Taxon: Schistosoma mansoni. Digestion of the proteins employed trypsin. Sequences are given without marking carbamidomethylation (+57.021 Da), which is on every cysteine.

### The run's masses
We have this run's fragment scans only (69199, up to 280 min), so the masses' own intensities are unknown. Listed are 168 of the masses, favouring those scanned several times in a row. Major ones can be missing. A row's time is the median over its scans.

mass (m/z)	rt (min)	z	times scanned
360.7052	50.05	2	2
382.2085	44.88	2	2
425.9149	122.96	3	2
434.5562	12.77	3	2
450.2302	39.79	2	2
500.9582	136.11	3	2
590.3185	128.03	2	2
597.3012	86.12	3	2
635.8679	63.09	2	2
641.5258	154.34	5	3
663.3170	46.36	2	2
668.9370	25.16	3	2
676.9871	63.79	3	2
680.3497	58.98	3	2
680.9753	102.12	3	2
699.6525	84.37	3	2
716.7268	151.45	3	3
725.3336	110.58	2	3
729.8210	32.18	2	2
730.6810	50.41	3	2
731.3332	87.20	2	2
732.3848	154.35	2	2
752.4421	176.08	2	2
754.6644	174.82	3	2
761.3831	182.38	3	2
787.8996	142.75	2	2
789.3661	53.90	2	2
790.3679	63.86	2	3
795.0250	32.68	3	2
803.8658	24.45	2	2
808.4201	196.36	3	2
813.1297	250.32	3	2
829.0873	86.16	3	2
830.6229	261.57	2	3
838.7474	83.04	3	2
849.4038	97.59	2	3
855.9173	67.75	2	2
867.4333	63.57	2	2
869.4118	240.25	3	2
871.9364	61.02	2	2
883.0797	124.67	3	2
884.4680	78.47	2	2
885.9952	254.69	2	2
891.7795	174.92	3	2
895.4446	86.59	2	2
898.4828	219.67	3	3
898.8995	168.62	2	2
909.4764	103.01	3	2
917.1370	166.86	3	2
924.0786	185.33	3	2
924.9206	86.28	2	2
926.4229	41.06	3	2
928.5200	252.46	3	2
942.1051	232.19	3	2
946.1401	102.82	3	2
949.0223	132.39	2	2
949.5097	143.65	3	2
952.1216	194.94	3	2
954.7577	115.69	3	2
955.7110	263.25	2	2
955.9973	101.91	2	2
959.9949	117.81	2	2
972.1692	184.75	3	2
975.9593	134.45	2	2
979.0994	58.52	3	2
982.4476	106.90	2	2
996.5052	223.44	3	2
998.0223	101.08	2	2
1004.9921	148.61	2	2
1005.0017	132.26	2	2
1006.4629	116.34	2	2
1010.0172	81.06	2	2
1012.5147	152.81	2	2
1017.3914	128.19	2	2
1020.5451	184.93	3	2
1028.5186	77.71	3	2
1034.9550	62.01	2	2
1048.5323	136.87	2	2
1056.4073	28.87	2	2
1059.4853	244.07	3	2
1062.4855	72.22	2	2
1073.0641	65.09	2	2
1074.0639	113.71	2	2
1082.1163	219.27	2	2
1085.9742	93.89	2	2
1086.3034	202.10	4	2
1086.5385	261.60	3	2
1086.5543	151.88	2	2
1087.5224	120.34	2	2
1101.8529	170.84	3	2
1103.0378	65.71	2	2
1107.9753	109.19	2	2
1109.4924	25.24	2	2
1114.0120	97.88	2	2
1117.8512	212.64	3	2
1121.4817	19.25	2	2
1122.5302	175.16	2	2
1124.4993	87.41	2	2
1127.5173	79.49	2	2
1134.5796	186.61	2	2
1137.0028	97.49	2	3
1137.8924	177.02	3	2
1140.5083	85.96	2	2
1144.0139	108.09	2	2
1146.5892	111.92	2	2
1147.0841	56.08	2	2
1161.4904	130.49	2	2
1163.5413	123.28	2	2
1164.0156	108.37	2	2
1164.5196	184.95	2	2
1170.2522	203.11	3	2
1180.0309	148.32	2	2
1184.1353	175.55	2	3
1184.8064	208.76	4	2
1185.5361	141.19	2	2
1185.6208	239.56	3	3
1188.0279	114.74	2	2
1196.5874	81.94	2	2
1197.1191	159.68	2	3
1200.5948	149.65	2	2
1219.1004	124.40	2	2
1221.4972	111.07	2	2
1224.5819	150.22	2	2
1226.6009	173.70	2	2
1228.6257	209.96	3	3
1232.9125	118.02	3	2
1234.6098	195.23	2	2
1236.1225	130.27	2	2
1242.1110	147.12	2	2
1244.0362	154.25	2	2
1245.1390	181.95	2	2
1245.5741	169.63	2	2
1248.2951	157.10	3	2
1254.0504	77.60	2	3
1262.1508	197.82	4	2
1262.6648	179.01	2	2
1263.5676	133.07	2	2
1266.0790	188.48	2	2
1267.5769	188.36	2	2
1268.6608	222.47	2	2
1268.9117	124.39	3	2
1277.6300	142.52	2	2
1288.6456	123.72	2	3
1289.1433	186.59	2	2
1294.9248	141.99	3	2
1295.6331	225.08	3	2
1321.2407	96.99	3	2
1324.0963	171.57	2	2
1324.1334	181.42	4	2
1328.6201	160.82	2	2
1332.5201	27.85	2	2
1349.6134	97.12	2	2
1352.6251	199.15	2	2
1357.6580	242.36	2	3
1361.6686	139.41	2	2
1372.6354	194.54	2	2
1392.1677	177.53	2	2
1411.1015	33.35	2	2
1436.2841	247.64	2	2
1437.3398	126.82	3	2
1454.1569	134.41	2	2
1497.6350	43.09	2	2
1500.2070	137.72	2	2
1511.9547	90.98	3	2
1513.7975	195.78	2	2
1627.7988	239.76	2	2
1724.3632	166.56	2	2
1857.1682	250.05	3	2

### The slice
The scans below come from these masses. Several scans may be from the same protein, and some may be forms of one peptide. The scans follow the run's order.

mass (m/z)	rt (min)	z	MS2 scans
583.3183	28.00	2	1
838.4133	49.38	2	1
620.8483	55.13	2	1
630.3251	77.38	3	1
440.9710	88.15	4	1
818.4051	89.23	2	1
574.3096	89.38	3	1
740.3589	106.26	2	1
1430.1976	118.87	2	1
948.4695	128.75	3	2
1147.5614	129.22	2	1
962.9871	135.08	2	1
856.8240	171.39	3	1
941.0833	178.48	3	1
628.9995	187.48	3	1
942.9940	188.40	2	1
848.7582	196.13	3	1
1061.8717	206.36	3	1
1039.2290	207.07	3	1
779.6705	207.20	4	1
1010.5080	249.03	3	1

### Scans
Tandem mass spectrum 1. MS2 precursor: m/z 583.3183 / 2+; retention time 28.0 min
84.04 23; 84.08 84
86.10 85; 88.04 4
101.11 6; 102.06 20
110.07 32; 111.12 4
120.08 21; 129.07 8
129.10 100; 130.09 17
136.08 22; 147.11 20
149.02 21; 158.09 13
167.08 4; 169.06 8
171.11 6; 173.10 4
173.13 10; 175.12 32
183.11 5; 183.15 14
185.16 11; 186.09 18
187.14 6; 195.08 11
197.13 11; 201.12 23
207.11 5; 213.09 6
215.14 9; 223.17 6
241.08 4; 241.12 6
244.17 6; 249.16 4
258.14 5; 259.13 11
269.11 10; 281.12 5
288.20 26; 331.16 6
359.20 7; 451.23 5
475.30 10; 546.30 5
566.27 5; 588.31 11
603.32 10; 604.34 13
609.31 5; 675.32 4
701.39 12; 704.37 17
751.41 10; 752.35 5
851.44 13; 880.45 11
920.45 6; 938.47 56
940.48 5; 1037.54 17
Sequence: KVSFTGSVAGGR (0.99)
Protein: Aldedh domain-containing protein (G4VAZ9)
Ions assigned: immonium K-NH3 at 84.08; y10 at 938.47; y1 at 175.12; immonium F at 120.08; y11 at 1037.54; y8 at 704.37; y9 at 851.44; y1-NH3 at 158.09; y7 at 603.32; y10-H2O at 920.45; a1 at 101.11; y6 at 546.30

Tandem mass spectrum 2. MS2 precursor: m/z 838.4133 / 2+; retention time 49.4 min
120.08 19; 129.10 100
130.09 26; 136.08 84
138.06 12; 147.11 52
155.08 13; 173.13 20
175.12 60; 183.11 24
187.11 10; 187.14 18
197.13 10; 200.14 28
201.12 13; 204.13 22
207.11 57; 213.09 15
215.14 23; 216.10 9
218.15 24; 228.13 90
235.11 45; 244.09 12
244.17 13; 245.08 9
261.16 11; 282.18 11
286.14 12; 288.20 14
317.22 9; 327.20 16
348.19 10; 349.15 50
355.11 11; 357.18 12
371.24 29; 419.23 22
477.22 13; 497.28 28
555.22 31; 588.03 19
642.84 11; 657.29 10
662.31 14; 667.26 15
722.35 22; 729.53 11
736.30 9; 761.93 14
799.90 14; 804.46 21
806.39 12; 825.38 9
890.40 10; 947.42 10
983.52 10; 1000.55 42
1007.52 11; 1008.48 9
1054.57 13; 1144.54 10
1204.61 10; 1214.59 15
Sequence: AYNLCASQTHVNVAK (0.99)
Protein: Acetyltransferase-related (G4VTW0)
Ions assigned: y1-H2O at 129.10; immonium Y at 136.08; a2 at 207.11; y1 at 147.11; b3 at 349.15; b2 at 235.11; y2-H2O at 200.14; y1-NH3 at 130.09; y2 at 218.15; y11 at 1214.59; y2-NH3 at 201.12; y10 at 1054.57; y9 at 983.52; b8-H2O at 890.40; y3 at 317.22

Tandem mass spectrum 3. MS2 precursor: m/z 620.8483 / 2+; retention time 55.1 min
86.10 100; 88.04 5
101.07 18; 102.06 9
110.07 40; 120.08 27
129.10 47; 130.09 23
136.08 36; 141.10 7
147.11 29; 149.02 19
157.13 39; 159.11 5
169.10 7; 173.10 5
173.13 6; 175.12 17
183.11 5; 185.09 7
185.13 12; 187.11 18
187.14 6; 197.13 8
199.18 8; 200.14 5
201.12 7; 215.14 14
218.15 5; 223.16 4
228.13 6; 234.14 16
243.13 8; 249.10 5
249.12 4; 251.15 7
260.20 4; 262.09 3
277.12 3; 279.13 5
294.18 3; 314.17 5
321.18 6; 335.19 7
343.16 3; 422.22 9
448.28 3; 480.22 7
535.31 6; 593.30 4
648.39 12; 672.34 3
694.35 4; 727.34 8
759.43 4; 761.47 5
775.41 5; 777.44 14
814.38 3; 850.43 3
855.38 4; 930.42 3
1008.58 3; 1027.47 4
Sequence: DVQHLTVLTSK (0.99)
Protein: Neuroendocrine convertase 2 (A0A3Q0KI37)
Ions assigned: immonium L/I at 86.10; y1-H2O at 129.10; immonium H at 110.07; y1 at 147.11; y1-NH3 at 130.09; a2 at 187.11; immonium Q at 101.07; y2 at 234.14; y6 at 648.39; y3 at 335.19; b4 at 480.22; y7 at 761.47; a1 at 88.04; b7-H2O at 775.41; b5 at 593.30; b6 at 694.35; y4 at 448.28; y9-H2O at 1008.58; b3 at 343.16

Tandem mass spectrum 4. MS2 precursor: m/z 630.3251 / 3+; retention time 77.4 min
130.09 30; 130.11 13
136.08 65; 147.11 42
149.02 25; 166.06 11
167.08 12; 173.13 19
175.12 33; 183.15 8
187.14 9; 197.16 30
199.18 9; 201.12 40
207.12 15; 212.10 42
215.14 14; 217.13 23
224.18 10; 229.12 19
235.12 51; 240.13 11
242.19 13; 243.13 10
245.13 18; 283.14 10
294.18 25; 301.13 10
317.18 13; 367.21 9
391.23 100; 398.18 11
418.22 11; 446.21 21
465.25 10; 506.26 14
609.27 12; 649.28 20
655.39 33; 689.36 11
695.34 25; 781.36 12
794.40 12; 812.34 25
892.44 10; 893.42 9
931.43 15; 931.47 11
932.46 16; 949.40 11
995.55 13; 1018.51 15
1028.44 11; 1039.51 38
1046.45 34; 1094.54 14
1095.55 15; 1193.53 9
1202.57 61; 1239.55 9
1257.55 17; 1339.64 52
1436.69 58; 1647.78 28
Sequence: KIPNPHYFEEKDPFK (0.99)
Protein: SmIrV1 protein (Q04702)
Ions assigned: y3 at 391.23; immonium Y at 136.08; y9 at 1202.57; y11 at 1436.69; y10 at 1339.64; y1 at 147.11; y8 at 1039.51; y1-NH3 at 130.09; y13 at 1647.78; y2 at 294.18; internal PNPH at 446.21; y4 at 506.26; b2 at 242.19; internal PNPHY at 609.27; internal PHY at 398.18; b2-H2O at 224.18; y7 at 892.44

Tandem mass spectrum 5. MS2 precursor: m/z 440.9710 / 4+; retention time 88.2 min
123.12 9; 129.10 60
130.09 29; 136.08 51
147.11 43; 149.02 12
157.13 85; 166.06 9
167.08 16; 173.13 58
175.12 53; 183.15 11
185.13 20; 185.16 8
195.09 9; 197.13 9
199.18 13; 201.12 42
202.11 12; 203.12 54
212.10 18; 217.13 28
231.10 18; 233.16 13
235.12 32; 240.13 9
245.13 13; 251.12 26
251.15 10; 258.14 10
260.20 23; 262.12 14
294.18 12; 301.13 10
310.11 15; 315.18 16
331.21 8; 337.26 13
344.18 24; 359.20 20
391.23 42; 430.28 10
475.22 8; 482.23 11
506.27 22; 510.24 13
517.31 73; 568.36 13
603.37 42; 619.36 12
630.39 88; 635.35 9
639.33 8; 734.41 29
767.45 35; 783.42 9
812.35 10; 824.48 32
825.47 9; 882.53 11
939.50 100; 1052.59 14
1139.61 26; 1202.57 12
Compared with scan 4, this peptide measures about 128.10 Da lighter. Shared peaks include that scan's y1, y2, y3 and y9.
Sequence: IPNPHYFEEKDPFK (0.90)
Protein: SmIrV1 protein (Q04702)
Ions assigned: y1-H2O at 129.10; immonium Y at 136.08; y1 at 147.11; y3 at 391.23; y1-NH3 at 130.09; y2 at 294.18; y9 at 1202.57; a2 at 183.15
Likely interfering peptide: AISLDGHLSVGVR (3+), giving y1 at 175.12; b2 at 185.13; y3 at 331.21; y4 at 430.28; y5 at 517.31; y6 at 630.39; y7 at 767.45; y8 at 824.48; y9 at 939.50; y10 at 1052.59; y11 at 1139.61

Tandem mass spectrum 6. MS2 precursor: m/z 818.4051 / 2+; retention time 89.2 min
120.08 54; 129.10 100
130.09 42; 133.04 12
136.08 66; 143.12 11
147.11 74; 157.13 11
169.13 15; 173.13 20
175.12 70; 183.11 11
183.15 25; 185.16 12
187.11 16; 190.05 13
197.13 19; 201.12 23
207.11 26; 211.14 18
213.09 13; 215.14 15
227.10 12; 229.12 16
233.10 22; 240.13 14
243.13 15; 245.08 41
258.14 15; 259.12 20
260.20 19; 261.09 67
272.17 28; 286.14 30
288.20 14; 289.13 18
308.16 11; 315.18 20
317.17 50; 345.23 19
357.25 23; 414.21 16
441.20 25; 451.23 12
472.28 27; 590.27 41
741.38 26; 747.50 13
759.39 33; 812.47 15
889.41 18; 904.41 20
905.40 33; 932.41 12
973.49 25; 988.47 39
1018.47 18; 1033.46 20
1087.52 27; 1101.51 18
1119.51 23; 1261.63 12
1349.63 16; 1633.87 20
Sequence: RAADEFAQETWAIK (0.90)
Protein: SmIrV1 protein (Q04702)
Ions assigned: y1-H2O at 129.10; y1 at 147.11; immonium F at 120.08; y1-NH3 at 130.09; b10 at 1119.51; y2 at 260.20; b10-H2O at 1101.51; b9 at 1018.47; b8 at 889.41; b4 at 414.21

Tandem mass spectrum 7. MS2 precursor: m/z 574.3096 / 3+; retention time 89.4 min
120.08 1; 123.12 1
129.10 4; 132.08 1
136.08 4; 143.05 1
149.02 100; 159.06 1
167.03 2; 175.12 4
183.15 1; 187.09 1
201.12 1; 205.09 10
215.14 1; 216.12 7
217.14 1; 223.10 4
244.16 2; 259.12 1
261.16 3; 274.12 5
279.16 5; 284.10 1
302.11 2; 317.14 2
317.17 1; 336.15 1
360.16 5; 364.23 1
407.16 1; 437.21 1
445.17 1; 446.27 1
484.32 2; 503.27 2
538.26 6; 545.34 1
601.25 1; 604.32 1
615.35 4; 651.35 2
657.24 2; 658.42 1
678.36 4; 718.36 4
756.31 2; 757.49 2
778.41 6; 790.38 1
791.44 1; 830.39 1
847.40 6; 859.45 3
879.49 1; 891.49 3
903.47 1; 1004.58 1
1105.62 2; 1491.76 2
Sequence: SAISEGATLLYGGEKPK (0.90)
Protein: Aldedh domain-containing protein (G4VAZ9)
Ions assigned: y7 at 778.41; immonium Y at 136.08; y1-H2O at 129.10; y6 at 615.35; y8 at 891.49; y2 at 244.16; y10 at 1105.62; y9 at 1004.58

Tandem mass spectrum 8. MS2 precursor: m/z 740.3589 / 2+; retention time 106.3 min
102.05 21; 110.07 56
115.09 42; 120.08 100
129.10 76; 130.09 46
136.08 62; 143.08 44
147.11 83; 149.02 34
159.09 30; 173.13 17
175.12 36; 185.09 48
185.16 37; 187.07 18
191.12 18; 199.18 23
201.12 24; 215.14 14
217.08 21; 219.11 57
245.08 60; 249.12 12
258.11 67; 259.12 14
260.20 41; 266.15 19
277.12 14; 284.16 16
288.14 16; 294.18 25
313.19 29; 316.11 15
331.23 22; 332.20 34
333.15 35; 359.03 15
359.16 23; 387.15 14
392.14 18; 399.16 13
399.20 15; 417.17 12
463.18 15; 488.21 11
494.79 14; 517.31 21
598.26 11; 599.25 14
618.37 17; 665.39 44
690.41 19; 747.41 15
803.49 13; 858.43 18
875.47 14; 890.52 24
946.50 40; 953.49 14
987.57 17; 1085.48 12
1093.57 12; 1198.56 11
Compared with scan 6, the neutral mass is about 156.09 Da lighter. Shared peaks include scan 6's y1 and y2. Shifted by that mass: that scan's b4 to 258.11 (b3 here).
Sequence: AADEFAQETWAIK (0.99)
Protein: SmIrV1 protein (Q04702)
Ions assigned: immonium F at 120.08; y1 at 147.11; y1-H2O at 129.10; b3 at 258.11; y1-NH3 at 130.09; b2 at 143.08; a2 at 115.09; y2 at 260.20; y8 at 946.50; immonium W at 159.09; y3 at 331.23; y4 at 517.31; y7-NH3 at 858.43; internal DEF at 392.14; y5 at 618.37; internal ADEF at 463.18; internal ADE at 316.11; y6 at 747.41; y7 at 875.47; b4 at 387.15; internal ETW-H2O at 399.16; y9 at 1093.57; internal ETW at 417.17; internal ETWA at 488.21

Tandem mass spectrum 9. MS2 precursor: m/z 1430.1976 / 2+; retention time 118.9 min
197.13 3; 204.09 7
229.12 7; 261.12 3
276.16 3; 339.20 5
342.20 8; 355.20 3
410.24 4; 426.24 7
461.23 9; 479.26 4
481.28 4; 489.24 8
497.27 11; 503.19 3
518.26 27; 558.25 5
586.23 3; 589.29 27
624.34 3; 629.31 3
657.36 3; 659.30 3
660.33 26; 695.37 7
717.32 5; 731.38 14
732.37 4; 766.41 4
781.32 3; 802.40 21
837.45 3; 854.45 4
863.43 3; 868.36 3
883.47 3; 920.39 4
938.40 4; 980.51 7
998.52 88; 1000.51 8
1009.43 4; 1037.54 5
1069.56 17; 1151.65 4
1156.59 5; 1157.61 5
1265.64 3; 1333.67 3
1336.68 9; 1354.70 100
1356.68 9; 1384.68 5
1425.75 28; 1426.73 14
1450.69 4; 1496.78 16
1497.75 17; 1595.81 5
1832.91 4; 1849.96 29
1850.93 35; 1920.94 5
Sequence: DLLM[+15.9949]SM[+15.9949]GSAAPSAVAAPTSAPVAAAAGGGAEK (0.99)
Protein: Large ribosomal subunit protein P1 (G4VJS1)
Ions assigned: y16 at 1354.70; y12 at 998.52; y22 at 1850.93; y17 at 1425.75; y7 at 589.29; y6 at 518.26; y8 at 660.33; y10 at 802.40; y13 at 1069.56; y18 at 1496.78; y9 at 731.38; internal PSAVAA at 497.27; y16-H2O at 1336.68; y5 at 461.23; b3 at 342.20; b4 at 489.24; y12-H2O at 980.51; b2 at 229.12; internal PSAVA at 426.24; y14 iso1 at 1157.61; internal VAAP at 339.20; y14 at 1156.59; b5-H2O at 558.25; b9-H2O at 920.39; b10 at 1009.43; b9 at 938.40; internal PVAAA at 410.24; internal PVAAAA at 481.28; y2 at 276.16; internal PV at 197.13; internal LM[+15.9949] at 261.12; b6-CH4SO at 659.30; y11-H2O at 883.47; internal PSAV at 355.20

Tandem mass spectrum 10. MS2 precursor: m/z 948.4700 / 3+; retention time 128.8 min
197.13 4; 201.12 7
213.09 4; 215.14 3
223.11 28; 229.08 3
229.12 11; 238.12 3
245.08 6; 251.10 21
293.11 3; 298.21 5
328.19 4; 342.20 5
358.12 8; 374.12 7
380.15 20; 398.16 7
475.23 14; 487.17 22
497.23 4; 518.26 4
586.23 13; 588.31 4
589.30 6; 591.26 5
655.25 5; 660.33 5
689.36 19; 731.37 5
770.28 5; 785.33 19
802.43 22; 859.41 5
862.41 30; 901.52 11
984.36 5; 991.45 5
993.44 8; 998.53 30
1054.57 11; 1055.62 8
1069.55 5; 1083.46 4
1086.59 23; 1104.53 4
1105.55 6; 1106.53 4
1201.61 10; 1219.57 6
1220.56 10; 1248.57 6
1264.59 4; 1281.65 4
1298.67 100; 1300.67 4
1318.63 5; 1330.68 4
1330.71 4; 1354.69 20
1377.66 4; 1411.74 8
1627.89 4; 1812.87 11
Against scan 9, this peptide measures about 15.99 Da lighter. The peaks in common include that scan's b3, y6, y7, y8, y9, y12, y13 and y16. Shifted by that mass: scan 9's b10 to 993.44.
Sequence: DLLMSM[+15.9949]GSAAPSAVAAPTSAPVAAAAGGGAEK (0.55); or DLLM[+15.9949]SMGSAAPSAVAAPTSAPVAAAAGGGAEK (0.35)
The fragments leave the site open.
Protein: Large ribosomal subunit protein P1 (G4VJS1)
Ions assigned for the first candidate: y12 at 998.53; y16 at 1354.69; b2 at 229.12; a13 at 1220.56; b10 at 993.44; a2 at 201.12; y7 at 589.30; b13 at 1248.57; y9 at 731.37; y8 at 660.33; y13 at 1069.55; b3 at 342.20; y6 at 518.26

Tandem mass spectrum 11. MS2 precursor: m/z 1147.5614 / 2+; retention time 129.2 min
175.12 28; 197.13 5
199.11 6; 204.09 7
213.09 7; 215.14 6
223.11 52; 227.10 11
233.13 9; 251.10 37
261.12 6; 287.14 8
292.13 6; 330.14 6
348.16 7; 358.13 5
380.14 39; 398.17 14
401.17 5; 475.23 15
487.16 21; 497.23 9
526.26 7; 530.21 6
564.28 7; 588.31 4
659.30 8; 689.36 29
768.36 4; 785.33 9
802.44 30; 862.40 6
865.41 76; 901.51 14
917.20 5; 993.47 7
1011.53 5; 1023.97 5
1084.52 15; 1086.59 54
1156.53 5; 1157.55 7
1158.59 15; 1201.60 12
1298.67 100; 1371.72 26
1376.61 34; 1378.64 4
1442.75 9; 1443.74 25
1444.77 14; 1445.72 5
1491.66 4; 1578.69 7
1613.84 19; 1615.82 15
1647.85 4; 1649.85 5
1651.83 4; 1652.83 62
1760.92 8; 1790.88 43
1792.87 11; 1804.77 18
Sequence: SNDSEFGLAGGVFTQNLATAHR as its M+2 isotope (0.60); or QDRSISRSPGMVNCSVISGSR as its M+1 isotope (0.10)
Different peptides fit this precursor.
Protein: Aldedh domain-containing protein (G4VAZ9), if the peptide is right
Ions assigned for the first candidate: y1 at 175.12; y13 at 1371.72; y10 at 1158.59; y14 at 1442.75; y9 at 1011.53

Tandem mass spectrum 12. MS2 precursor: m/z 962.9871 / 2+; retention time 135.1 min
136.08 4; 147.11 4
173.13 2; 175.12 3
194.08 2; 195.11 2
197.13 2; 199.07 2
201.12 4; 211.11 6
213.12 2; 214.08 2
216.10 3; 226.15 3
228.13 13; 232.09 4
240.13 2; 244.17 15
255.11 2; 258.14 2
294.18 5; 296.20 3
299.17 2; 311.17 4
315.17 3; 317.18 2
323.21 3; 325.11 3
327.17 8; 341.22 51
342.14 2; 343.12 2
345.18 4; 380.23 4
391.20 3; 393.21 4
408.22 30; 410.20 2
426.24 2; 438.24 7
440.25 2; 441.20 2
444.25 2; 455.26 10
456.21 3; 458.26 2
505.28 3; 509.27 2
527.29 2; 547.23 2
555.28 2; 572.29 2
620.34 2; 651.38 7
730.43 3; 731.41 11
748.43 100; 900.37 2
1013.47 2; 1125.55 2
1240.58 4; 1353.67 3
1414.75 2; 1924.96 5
Sequence: VQSGSLLDDFDPPVNPPK (0.99)
Protein: SmIrV1 protein (Q04702)
Ions assigned: y7 at 748.43; y3 at 341.22; internal PPVN at 408.22; y2 at 244.17; b2 at 228.13; y7-NH3 at 731.41; y4 at 455.26; y6 at 651.38; b2-NH3 at 211.11; p at 1924.96; internal PPV at 294.18; internal PVN at 311.17; internal SGSL at 345.18; internal SL at 201.12; internal SGS at 232.09; y11 at 1240.58; y1 at 147.11; y12 at 1353.67; internal PPVNP at 505.28; internal QS at 216.10; y3-H2O at 323.21; b3 at 315.17; y2-H2O at 226.15; y10 at 1125.55; internal GSL at 258.14; internal SGS-H2O at 214.08; b6-NH3 at 555.28; internal SL-CO at 173.13; internal GSL-H2O at 240.13; internal PP at 195.11; internal PV at 197.13

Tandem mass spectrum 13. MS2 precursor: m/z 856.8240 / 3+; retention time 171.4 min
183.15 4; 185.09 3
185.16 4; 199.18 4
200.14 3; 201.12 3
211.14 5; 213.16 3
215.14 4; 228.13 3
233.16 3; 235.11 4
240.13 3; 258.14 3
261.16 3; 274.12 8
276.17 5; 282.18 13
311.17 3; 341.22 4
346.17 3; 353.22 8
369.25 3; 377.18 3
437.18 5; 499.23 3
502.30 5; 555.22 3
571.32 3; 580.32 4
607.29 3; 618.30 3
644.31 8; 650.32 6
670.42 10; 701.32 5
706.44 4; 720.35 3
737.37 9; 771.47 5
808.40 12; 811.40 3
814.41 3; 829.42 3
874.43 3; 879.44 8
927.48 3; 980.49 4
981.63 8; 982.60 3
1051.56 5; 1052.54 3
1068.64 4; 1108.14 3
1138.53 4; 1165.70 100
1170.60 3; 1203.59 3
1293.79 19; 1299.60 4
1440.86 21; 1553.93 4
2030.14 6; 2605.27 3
Sequence: SVPALAAGNSFIFKPSPLTPLTAIR (0.90)
Protein: Aldedh domain-containing protein (G4VAZ9)
Ions assigned: y11 at 1165.70; y13 at 1440.86; y12 at 1293.79; internal PAL at 282.18; y6 at 670.42; internal PALA at 353.22; y19 at 2030.14; y7 at 771.47; internal PL at 211.14; internal FK at 276.17; internal SF at 235.11; y14 at 1553.93; y10 at 1068.64; internal PL-CO at 183.15; internal LT at 215.14; internal PS at 185.09; internal FI at 261.16; internal FI-CO at 233.16
Likely interfering peptide: LCYVALDFEQEM[+15.9949]ATAASSSSLEK (3+), giving b2 at 274.12; b5 at 607.29; y7 at 737.37; y8 at 808.40; y9 at 879.44; y10 at 980.49

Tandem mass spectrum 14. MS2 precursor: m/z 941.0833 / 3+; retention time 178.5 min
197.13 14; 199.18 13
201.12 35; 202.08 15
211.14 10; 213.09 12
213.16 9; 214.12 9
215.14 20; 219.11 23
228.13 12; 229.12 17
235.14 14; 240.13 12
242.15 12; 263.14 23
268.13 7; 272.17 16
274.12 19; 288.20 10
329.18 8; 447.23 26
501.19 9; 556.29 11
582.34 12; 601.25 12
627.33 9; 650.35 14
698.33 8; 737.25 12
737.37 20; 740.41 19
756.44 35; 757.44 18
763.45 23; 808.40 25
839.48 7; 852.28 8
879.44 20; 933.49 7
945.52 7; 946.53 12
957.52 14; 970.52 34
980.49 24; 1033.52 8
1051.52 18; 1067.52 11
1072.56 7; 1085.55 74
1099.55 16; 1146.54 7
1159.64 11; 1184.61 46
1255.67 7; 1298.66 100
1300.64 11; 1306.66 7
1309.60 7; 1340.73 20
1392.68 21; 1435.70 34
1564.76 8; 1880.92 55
Sequence: DPSCNYDYTSYDPSTWLPLVHYK (0.90)
Protein: Aldedh domain-containing protein (G4VAZ9)
Ions assigned: y6 at 756.44; y3 at 447.23; y11 at 1340.73; b2 at 213.09; b6 at 737.25; b7 at 852.28

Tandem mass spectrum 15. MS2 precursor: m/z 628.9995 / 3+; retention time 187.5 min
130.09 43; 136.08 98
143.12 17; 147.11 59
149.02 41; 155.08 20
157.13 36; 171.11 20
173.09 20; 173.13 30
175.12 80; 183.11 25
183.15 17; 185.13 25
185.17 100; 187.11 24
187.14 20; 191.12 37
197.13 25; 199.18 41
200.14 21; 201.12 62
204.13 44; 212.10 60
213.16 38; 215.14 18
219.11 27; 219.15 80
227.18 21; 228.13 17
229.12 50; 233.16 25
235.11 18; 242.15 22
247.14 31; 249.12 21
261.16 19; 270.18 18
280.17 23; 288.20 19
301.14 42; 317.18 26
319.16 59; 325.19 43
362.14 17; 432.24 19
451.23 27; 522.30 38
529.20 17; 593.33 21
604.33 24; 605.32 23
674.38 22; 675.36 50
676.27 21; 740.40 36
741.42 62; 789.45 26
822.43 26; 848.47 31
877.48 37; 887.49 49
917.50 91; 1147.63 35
Sequence: FVESYLPNLFATALN[+0.9840]GK (0.99)
Protein: Large ribosomal subunit protein P1 (G4VJS1)
Ions assigned: immonium Y at 136.08; y9-H2O at 917.50; a2 at 219.15; y1 at 147.11; y3 at 319.16; y7 at 675.36; y2 at 204.13; y1-NH3 at 130.09; internal LPN at 325.19; b2 at 247.14; y8 at 822.43; y6 at 604.33; y2-NH3 at 187.11; y4 at 432.24

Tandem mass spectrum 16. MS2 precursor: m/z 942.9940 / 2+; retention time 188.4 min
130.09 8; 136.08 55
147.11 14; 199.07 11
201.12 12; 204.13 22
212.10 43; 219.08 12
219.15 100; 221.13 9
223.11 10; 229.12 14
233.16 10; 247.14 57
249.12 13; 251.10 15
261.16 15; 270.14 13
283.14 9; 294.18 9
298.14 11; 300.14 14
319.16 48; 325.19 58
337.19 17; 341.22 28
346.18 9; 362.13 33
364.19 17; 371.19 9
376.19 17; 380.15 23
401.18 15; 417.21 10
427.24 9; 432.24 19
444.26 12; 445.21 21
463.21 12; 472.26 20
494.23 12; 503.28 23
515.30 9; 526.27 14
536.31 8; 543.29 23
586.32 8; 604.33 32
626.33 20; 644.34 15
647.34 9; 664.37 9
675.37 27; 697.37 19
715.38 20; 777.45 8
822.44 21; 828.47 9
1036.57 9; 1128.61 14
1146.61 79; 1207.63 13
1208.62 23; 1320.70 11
The same neutral mass as scan 15, at another charge. Shared peaks include scan 15's b2, y1, y2, y3, y4, y6, y7 and y8.
Sequence: FVESYLPNLFATALN[+0.9840]GK (0.99)
Protein: Large ribosomal subunit protein P1 (G4VJS1)
Ions assigned: a2 at 219.15; y11 at 1146.61; internal LPN at 325.19; b2 at 247.14; immonium Y at 136.08; y3 at 319.16; internal PN at 212.10; internal ESY-H2O at 362.13; y6 at 604.33; y7 at 675.37; internal PNLFA at 543.29; internal ESY at 380.15; y5 at 503.28; y2 at 204.13; b4-H2O at 445.21; y8 at 822.44; internal PNLF at 472.26; y4 at 432.24; b3 at 376.19; internal SYL at 364.19; internal SY at 251.10; internal PNLFAT at 644.34; internal LF at 261.16; internal VE at 229.12; y11-H2O at 1128.61; y1 at 147.11; b4 at 463.21; internal VE-CO at 201.12; internal LF-CO at 233.16; internal SY-CO at 223.11; internal SYL-H2O at 346.18; y6-H2O at 586.32; y1-NH3 at 130.09

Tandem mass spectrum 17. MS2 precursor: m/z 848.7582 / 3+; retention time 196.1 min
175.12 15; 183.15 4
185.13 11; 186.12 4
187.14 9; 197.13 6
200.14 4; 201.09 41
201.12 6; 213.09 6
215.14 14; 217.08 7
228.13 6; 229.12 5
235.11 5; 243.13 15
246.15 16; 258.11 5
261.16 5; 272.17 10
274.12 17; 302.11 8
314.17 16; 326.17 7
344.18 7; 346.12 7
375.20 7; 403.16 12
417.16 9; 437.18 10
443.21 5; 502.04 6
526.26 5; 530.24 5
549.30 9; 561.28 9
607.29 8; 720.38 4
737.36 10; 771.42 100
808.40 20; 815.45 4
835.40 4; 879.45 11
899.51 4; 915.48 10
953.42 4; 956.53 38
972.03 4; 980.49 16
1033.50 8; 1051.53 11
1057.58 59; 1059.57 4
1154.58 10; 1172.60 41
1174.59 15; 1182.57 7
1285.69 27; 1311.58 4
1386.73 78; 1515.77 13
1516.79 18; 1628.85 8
Sequence: AETDWLAELETLDTGKPLWEAR (0.99)
Protein: Aldedh domain-containing protein (G4VAZ9)
Ions assigned: y6 at 771.42; y12 at 1386.73; y9 at 1057.58; y10 at 1172.60; b2 at 201.09; y8 at 956.53; y11 at 1285.69; y13 iso1 at 1516.79; internal LAE at 314.17; y2 at 246.15; internal EL at 243.13; y1 at 175.12; internal TL at 215.14; y13 at 1515.77; internal TDW at 403.16; y15(2+) at 879.45; internal LA at 185.13; y4 at 561.28; internal TL-CO at 187.14; b4 at 417.16; internal DW at 302.11; y14 at 1628.85; internal ETD at 346.12; internal TD at 217.08; internal LET at 344.18; y3 at 375.20; internal LET-H2O at 326.17; internal LD-CO at 201.12; internal TL-H2O at 197.13; internal AELE at 443.21; internal LD at 229.12; y7 at 899.51; internal GK at 186.12

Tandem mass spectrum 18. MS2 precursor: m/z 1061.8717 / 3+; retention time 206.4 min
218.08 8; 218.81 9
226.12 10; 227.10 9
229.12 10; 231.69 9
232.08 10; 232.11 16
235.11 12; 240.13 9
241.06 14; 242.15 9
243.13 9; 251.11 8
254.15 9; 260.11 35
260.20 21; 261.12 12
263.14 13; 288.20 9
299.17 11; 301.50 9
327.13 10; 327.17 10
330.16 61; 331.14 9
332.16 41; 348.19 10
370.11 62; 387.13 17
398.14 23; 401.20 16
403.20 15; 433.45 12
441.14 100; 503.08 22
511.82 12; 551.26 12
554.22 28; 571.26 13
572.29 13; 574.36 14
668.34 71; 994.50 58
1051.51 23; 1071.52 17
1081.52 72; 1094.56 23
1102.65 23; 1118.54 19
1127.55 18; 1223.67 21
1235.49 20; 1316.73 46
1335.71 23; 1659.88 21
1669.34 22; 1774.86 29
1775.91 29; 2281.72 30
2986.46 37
Sequence: SELACVYAALM[+15.9949]LADDDIDVTADKINTVLK (0.90)
Protein: Large ribosomal subunit protein P1 (G4VJS1)
Ions assigned: b3 at 330.16; y12 at 1316.73; y10 at 1102.65; y15 at 1659.88; y2 at 260.20; b4 at 401.20; y5 at 574.36

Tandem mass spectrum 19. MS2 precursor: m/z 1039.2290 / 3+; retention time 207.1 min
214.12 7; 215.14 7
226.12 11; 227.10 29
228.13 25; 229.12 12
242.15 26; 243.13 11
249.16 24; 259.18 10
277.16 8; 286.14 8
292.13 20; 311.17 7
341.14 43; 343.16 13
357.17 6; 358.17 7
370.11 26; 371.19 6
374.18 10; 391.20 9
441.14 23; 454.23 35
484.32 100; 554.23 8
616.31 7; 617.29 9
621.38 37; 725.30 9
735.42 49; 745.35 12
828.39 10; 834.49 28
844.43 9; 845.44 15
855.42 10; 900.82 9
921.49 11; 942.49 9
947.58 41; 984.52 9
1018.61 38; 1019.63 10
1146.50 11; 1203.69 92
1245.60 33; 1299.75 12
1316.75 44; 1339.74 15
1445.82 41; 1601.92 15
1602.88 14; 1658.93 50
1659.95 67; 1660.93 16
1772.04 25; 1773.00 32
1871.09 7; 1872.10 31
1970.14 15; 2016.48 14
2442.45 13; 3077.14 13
Sequence: LAGCPENLYQVVLGGVEIGQALVNHPLVR (0.99)
Protein: Aldedh domain-containing protein (G4VAZ9)
Ions assigned: y4 at 484.32; y11 at 1203.69; y16 iso1 at 1659.95; y16 at 1658.93; y6 at 735.42; y12 at 1316.75; internal PEN at 341.14; y8 at 947.58; y13 at 1445.82; y9 at 1018.61; y5 at 621.38; internal PENL at 454.23; b11 at 1245.60; internal PE at 227.10; y7 at 834.49; b3 at 242.15; y17 at 1772.04; internal NL at 228.13; internal LY-CO at 249.16; internal YQ at 292.13; y19 at 1970.14; y15 at 1601.92; internal GGVE at 343.16; internal PENLYQ at 745.35; y12-NH3 at 1299.75; internal VE at 229.12; b10 at 1146.50; internal EI at 243.13; b8 at 855.42; internal NLY at 391.20; internal PENLY at 617.29; b7-NH3 at 725.30; internal GVE at 286.14; internal LY at 277.16; internal EI-CO at 215.14; y18 at 1871.09; internal VN at 214.12; internal ENL at 357.17

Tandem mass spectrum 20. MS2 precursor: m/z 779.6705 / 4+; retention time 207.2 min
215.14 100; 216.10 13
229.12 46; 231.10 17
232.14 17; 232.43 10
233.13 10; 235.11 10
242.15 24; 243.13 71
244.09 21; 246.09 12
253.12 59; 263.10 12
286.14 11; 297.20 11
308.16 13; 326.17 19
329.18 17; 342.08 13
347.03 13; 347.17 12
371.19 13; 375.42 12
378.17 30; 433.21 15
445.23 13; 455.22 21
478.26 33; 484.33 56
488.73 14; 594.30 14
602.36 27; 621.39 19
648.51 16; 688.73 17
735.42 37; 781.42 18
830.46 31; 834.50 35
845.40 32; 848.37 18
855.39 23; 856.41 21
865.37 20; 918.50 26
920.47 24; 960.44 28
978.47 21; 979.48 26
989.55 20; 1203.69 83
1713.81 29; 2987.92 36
The same neutral mass as scan 19, at another charge and at about the same time. Recurring here: that scan's b3, y4, y5, y6, y7 and y11.
Sequence: LAGCPENLYQVVLGGVEIGQALVNHPLVR (0.90)
Protein: Aldedh domain-containing protein (G4VAZ9)
Ions assigned: y11 at 1203.69; y4 at 484.33; y6 at 735.42; y7 at 834.50; y11(2+) at 602.36; b3 at 242.15; b8 at 855.39; y5 at 621.39; internal GVE at 286.14

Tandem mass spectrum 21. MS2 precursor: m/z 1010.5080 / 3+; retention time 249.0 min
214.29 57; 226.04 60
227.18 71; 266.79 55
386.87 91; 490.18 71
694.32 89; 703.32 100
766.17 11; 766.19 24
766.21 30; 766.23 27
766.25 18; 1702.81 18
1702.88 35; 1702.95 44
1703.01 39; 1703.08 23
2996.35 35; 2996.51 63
Sequence: no peptide assigned

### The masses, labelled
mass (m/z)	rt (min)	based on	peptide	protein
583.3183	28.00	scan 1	KVSFTGSVAGGR	Aldedh domain-containing protein (G4VAZ9)
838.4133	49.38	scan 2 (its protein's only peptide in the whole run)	AYNLCASQTHVNVAK	Acetyltransferase-related (G4VTW0) (rests on one peptide)
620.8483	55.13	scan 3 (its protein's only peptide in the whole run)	DVQHLTVLTSK	Neuroendocrine convertase 2 (A0A3Q0KI37) (rests on one peptide)
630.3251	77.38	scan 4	KIPNPHYFEEKDPFK	SmIrV1 protein (Q04702)
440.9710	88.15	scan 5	IPNPHYFEEKDPFK	SmIrV1 protein (Q04702)
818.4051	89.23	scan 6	RAADEFAQETWAIK	SmIrV1 protein (Q04702)
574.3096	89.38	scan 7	SAISEGATLLYGGEKPK	Aldedh domain-containing protein (G4VAZ9)
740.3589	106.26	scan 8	AADEFAQETWAIK	SmIrV1 protein (Q04702)
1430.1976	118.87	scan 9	DLLM[+15.9949]SM[+15.9949]GSAAPSAVAAPTSAPVAAAAGGGAEK	Large ribosomal subunit protein P1 (G4VJS1)
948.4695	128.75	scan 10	DLLMSM[+15.9949]GSAAPSAVAAPTSAPVAAAAGGGAEK (site uncertain)	Large ribosomal subunit protein P1 (G4VJS1)
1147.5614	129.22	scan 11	SNDSEFGLAGGVFTQNLATAHR as its M+2 isotope (uncertain)	Aldedh domain-containing protein (G4VAZ9), if the peptide is right
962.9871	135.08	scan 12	VQSGSLLDDFDPPVNPPK	SmIrV1 protein (Q04702)
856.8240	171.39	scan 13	SVPALAAGNSFIFKPSPLTPLTAIR	Aldedh domain-containing protein (G4VAZ9)
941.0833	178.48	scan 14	DPSCNYDYTSYDPSTWLPLVHYK	Aldedh domain-containing protein (G4VAZ9)
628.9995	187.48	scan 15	FVESYLPNLFATALN[+0.9840]GK	Large ribosomal subunit protein P1 (G4VJS1)
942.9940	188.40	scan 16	FVESYLPNLFATALN[+0.9840]GK	Large ribosomal subunit protein P1 (G4VJS1)
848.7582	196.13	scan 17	AETDWLAELETLDTGKPLWEAR	Aldedh domain-containing protein (G4VAZ9)
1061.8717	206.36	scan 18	SELACVYAALM[+15.9949]LADDDIDVTADKINTVLK	Large ribosomal subunit protein P1 (G4VJS1)
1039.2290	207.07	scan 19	LAGCPENLYQVVLGGVEIGQALVNHPLVR	Aldedh domain-containing protein (G4VAZ9)
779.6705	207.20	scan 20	LAGCPENLYQVVLGGVEIGQALVNHPLVR	Aldedh domain-containing protein (G4VAZ9)
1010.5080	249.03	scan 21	unassigned	-

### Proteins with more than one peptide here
- Scans 1, 7, 13, 14, 17, 19 and 20: 6 peptides of Aldedh domain-containing protein (G4VAZ9). These scans cover residues 37-59, 101-122, 184-208, 215-255 and 362-378 of its 513 residues. Scan 11 may belong here too.
- Scans 4, 5, 6, 8 and 12: 5 peptides of SmIrV1 protein (Q04702). These scans cover residues 235-252, 379-393 and 424-437 of its 582 residues.
- Scans 9, 10, 15, 16 and 18: 3 peptides of Large ribosomal subunit protein P1 (G4VJS1). These scans cover residues 4-32, 38-54 and 58-89 of its 116 residues.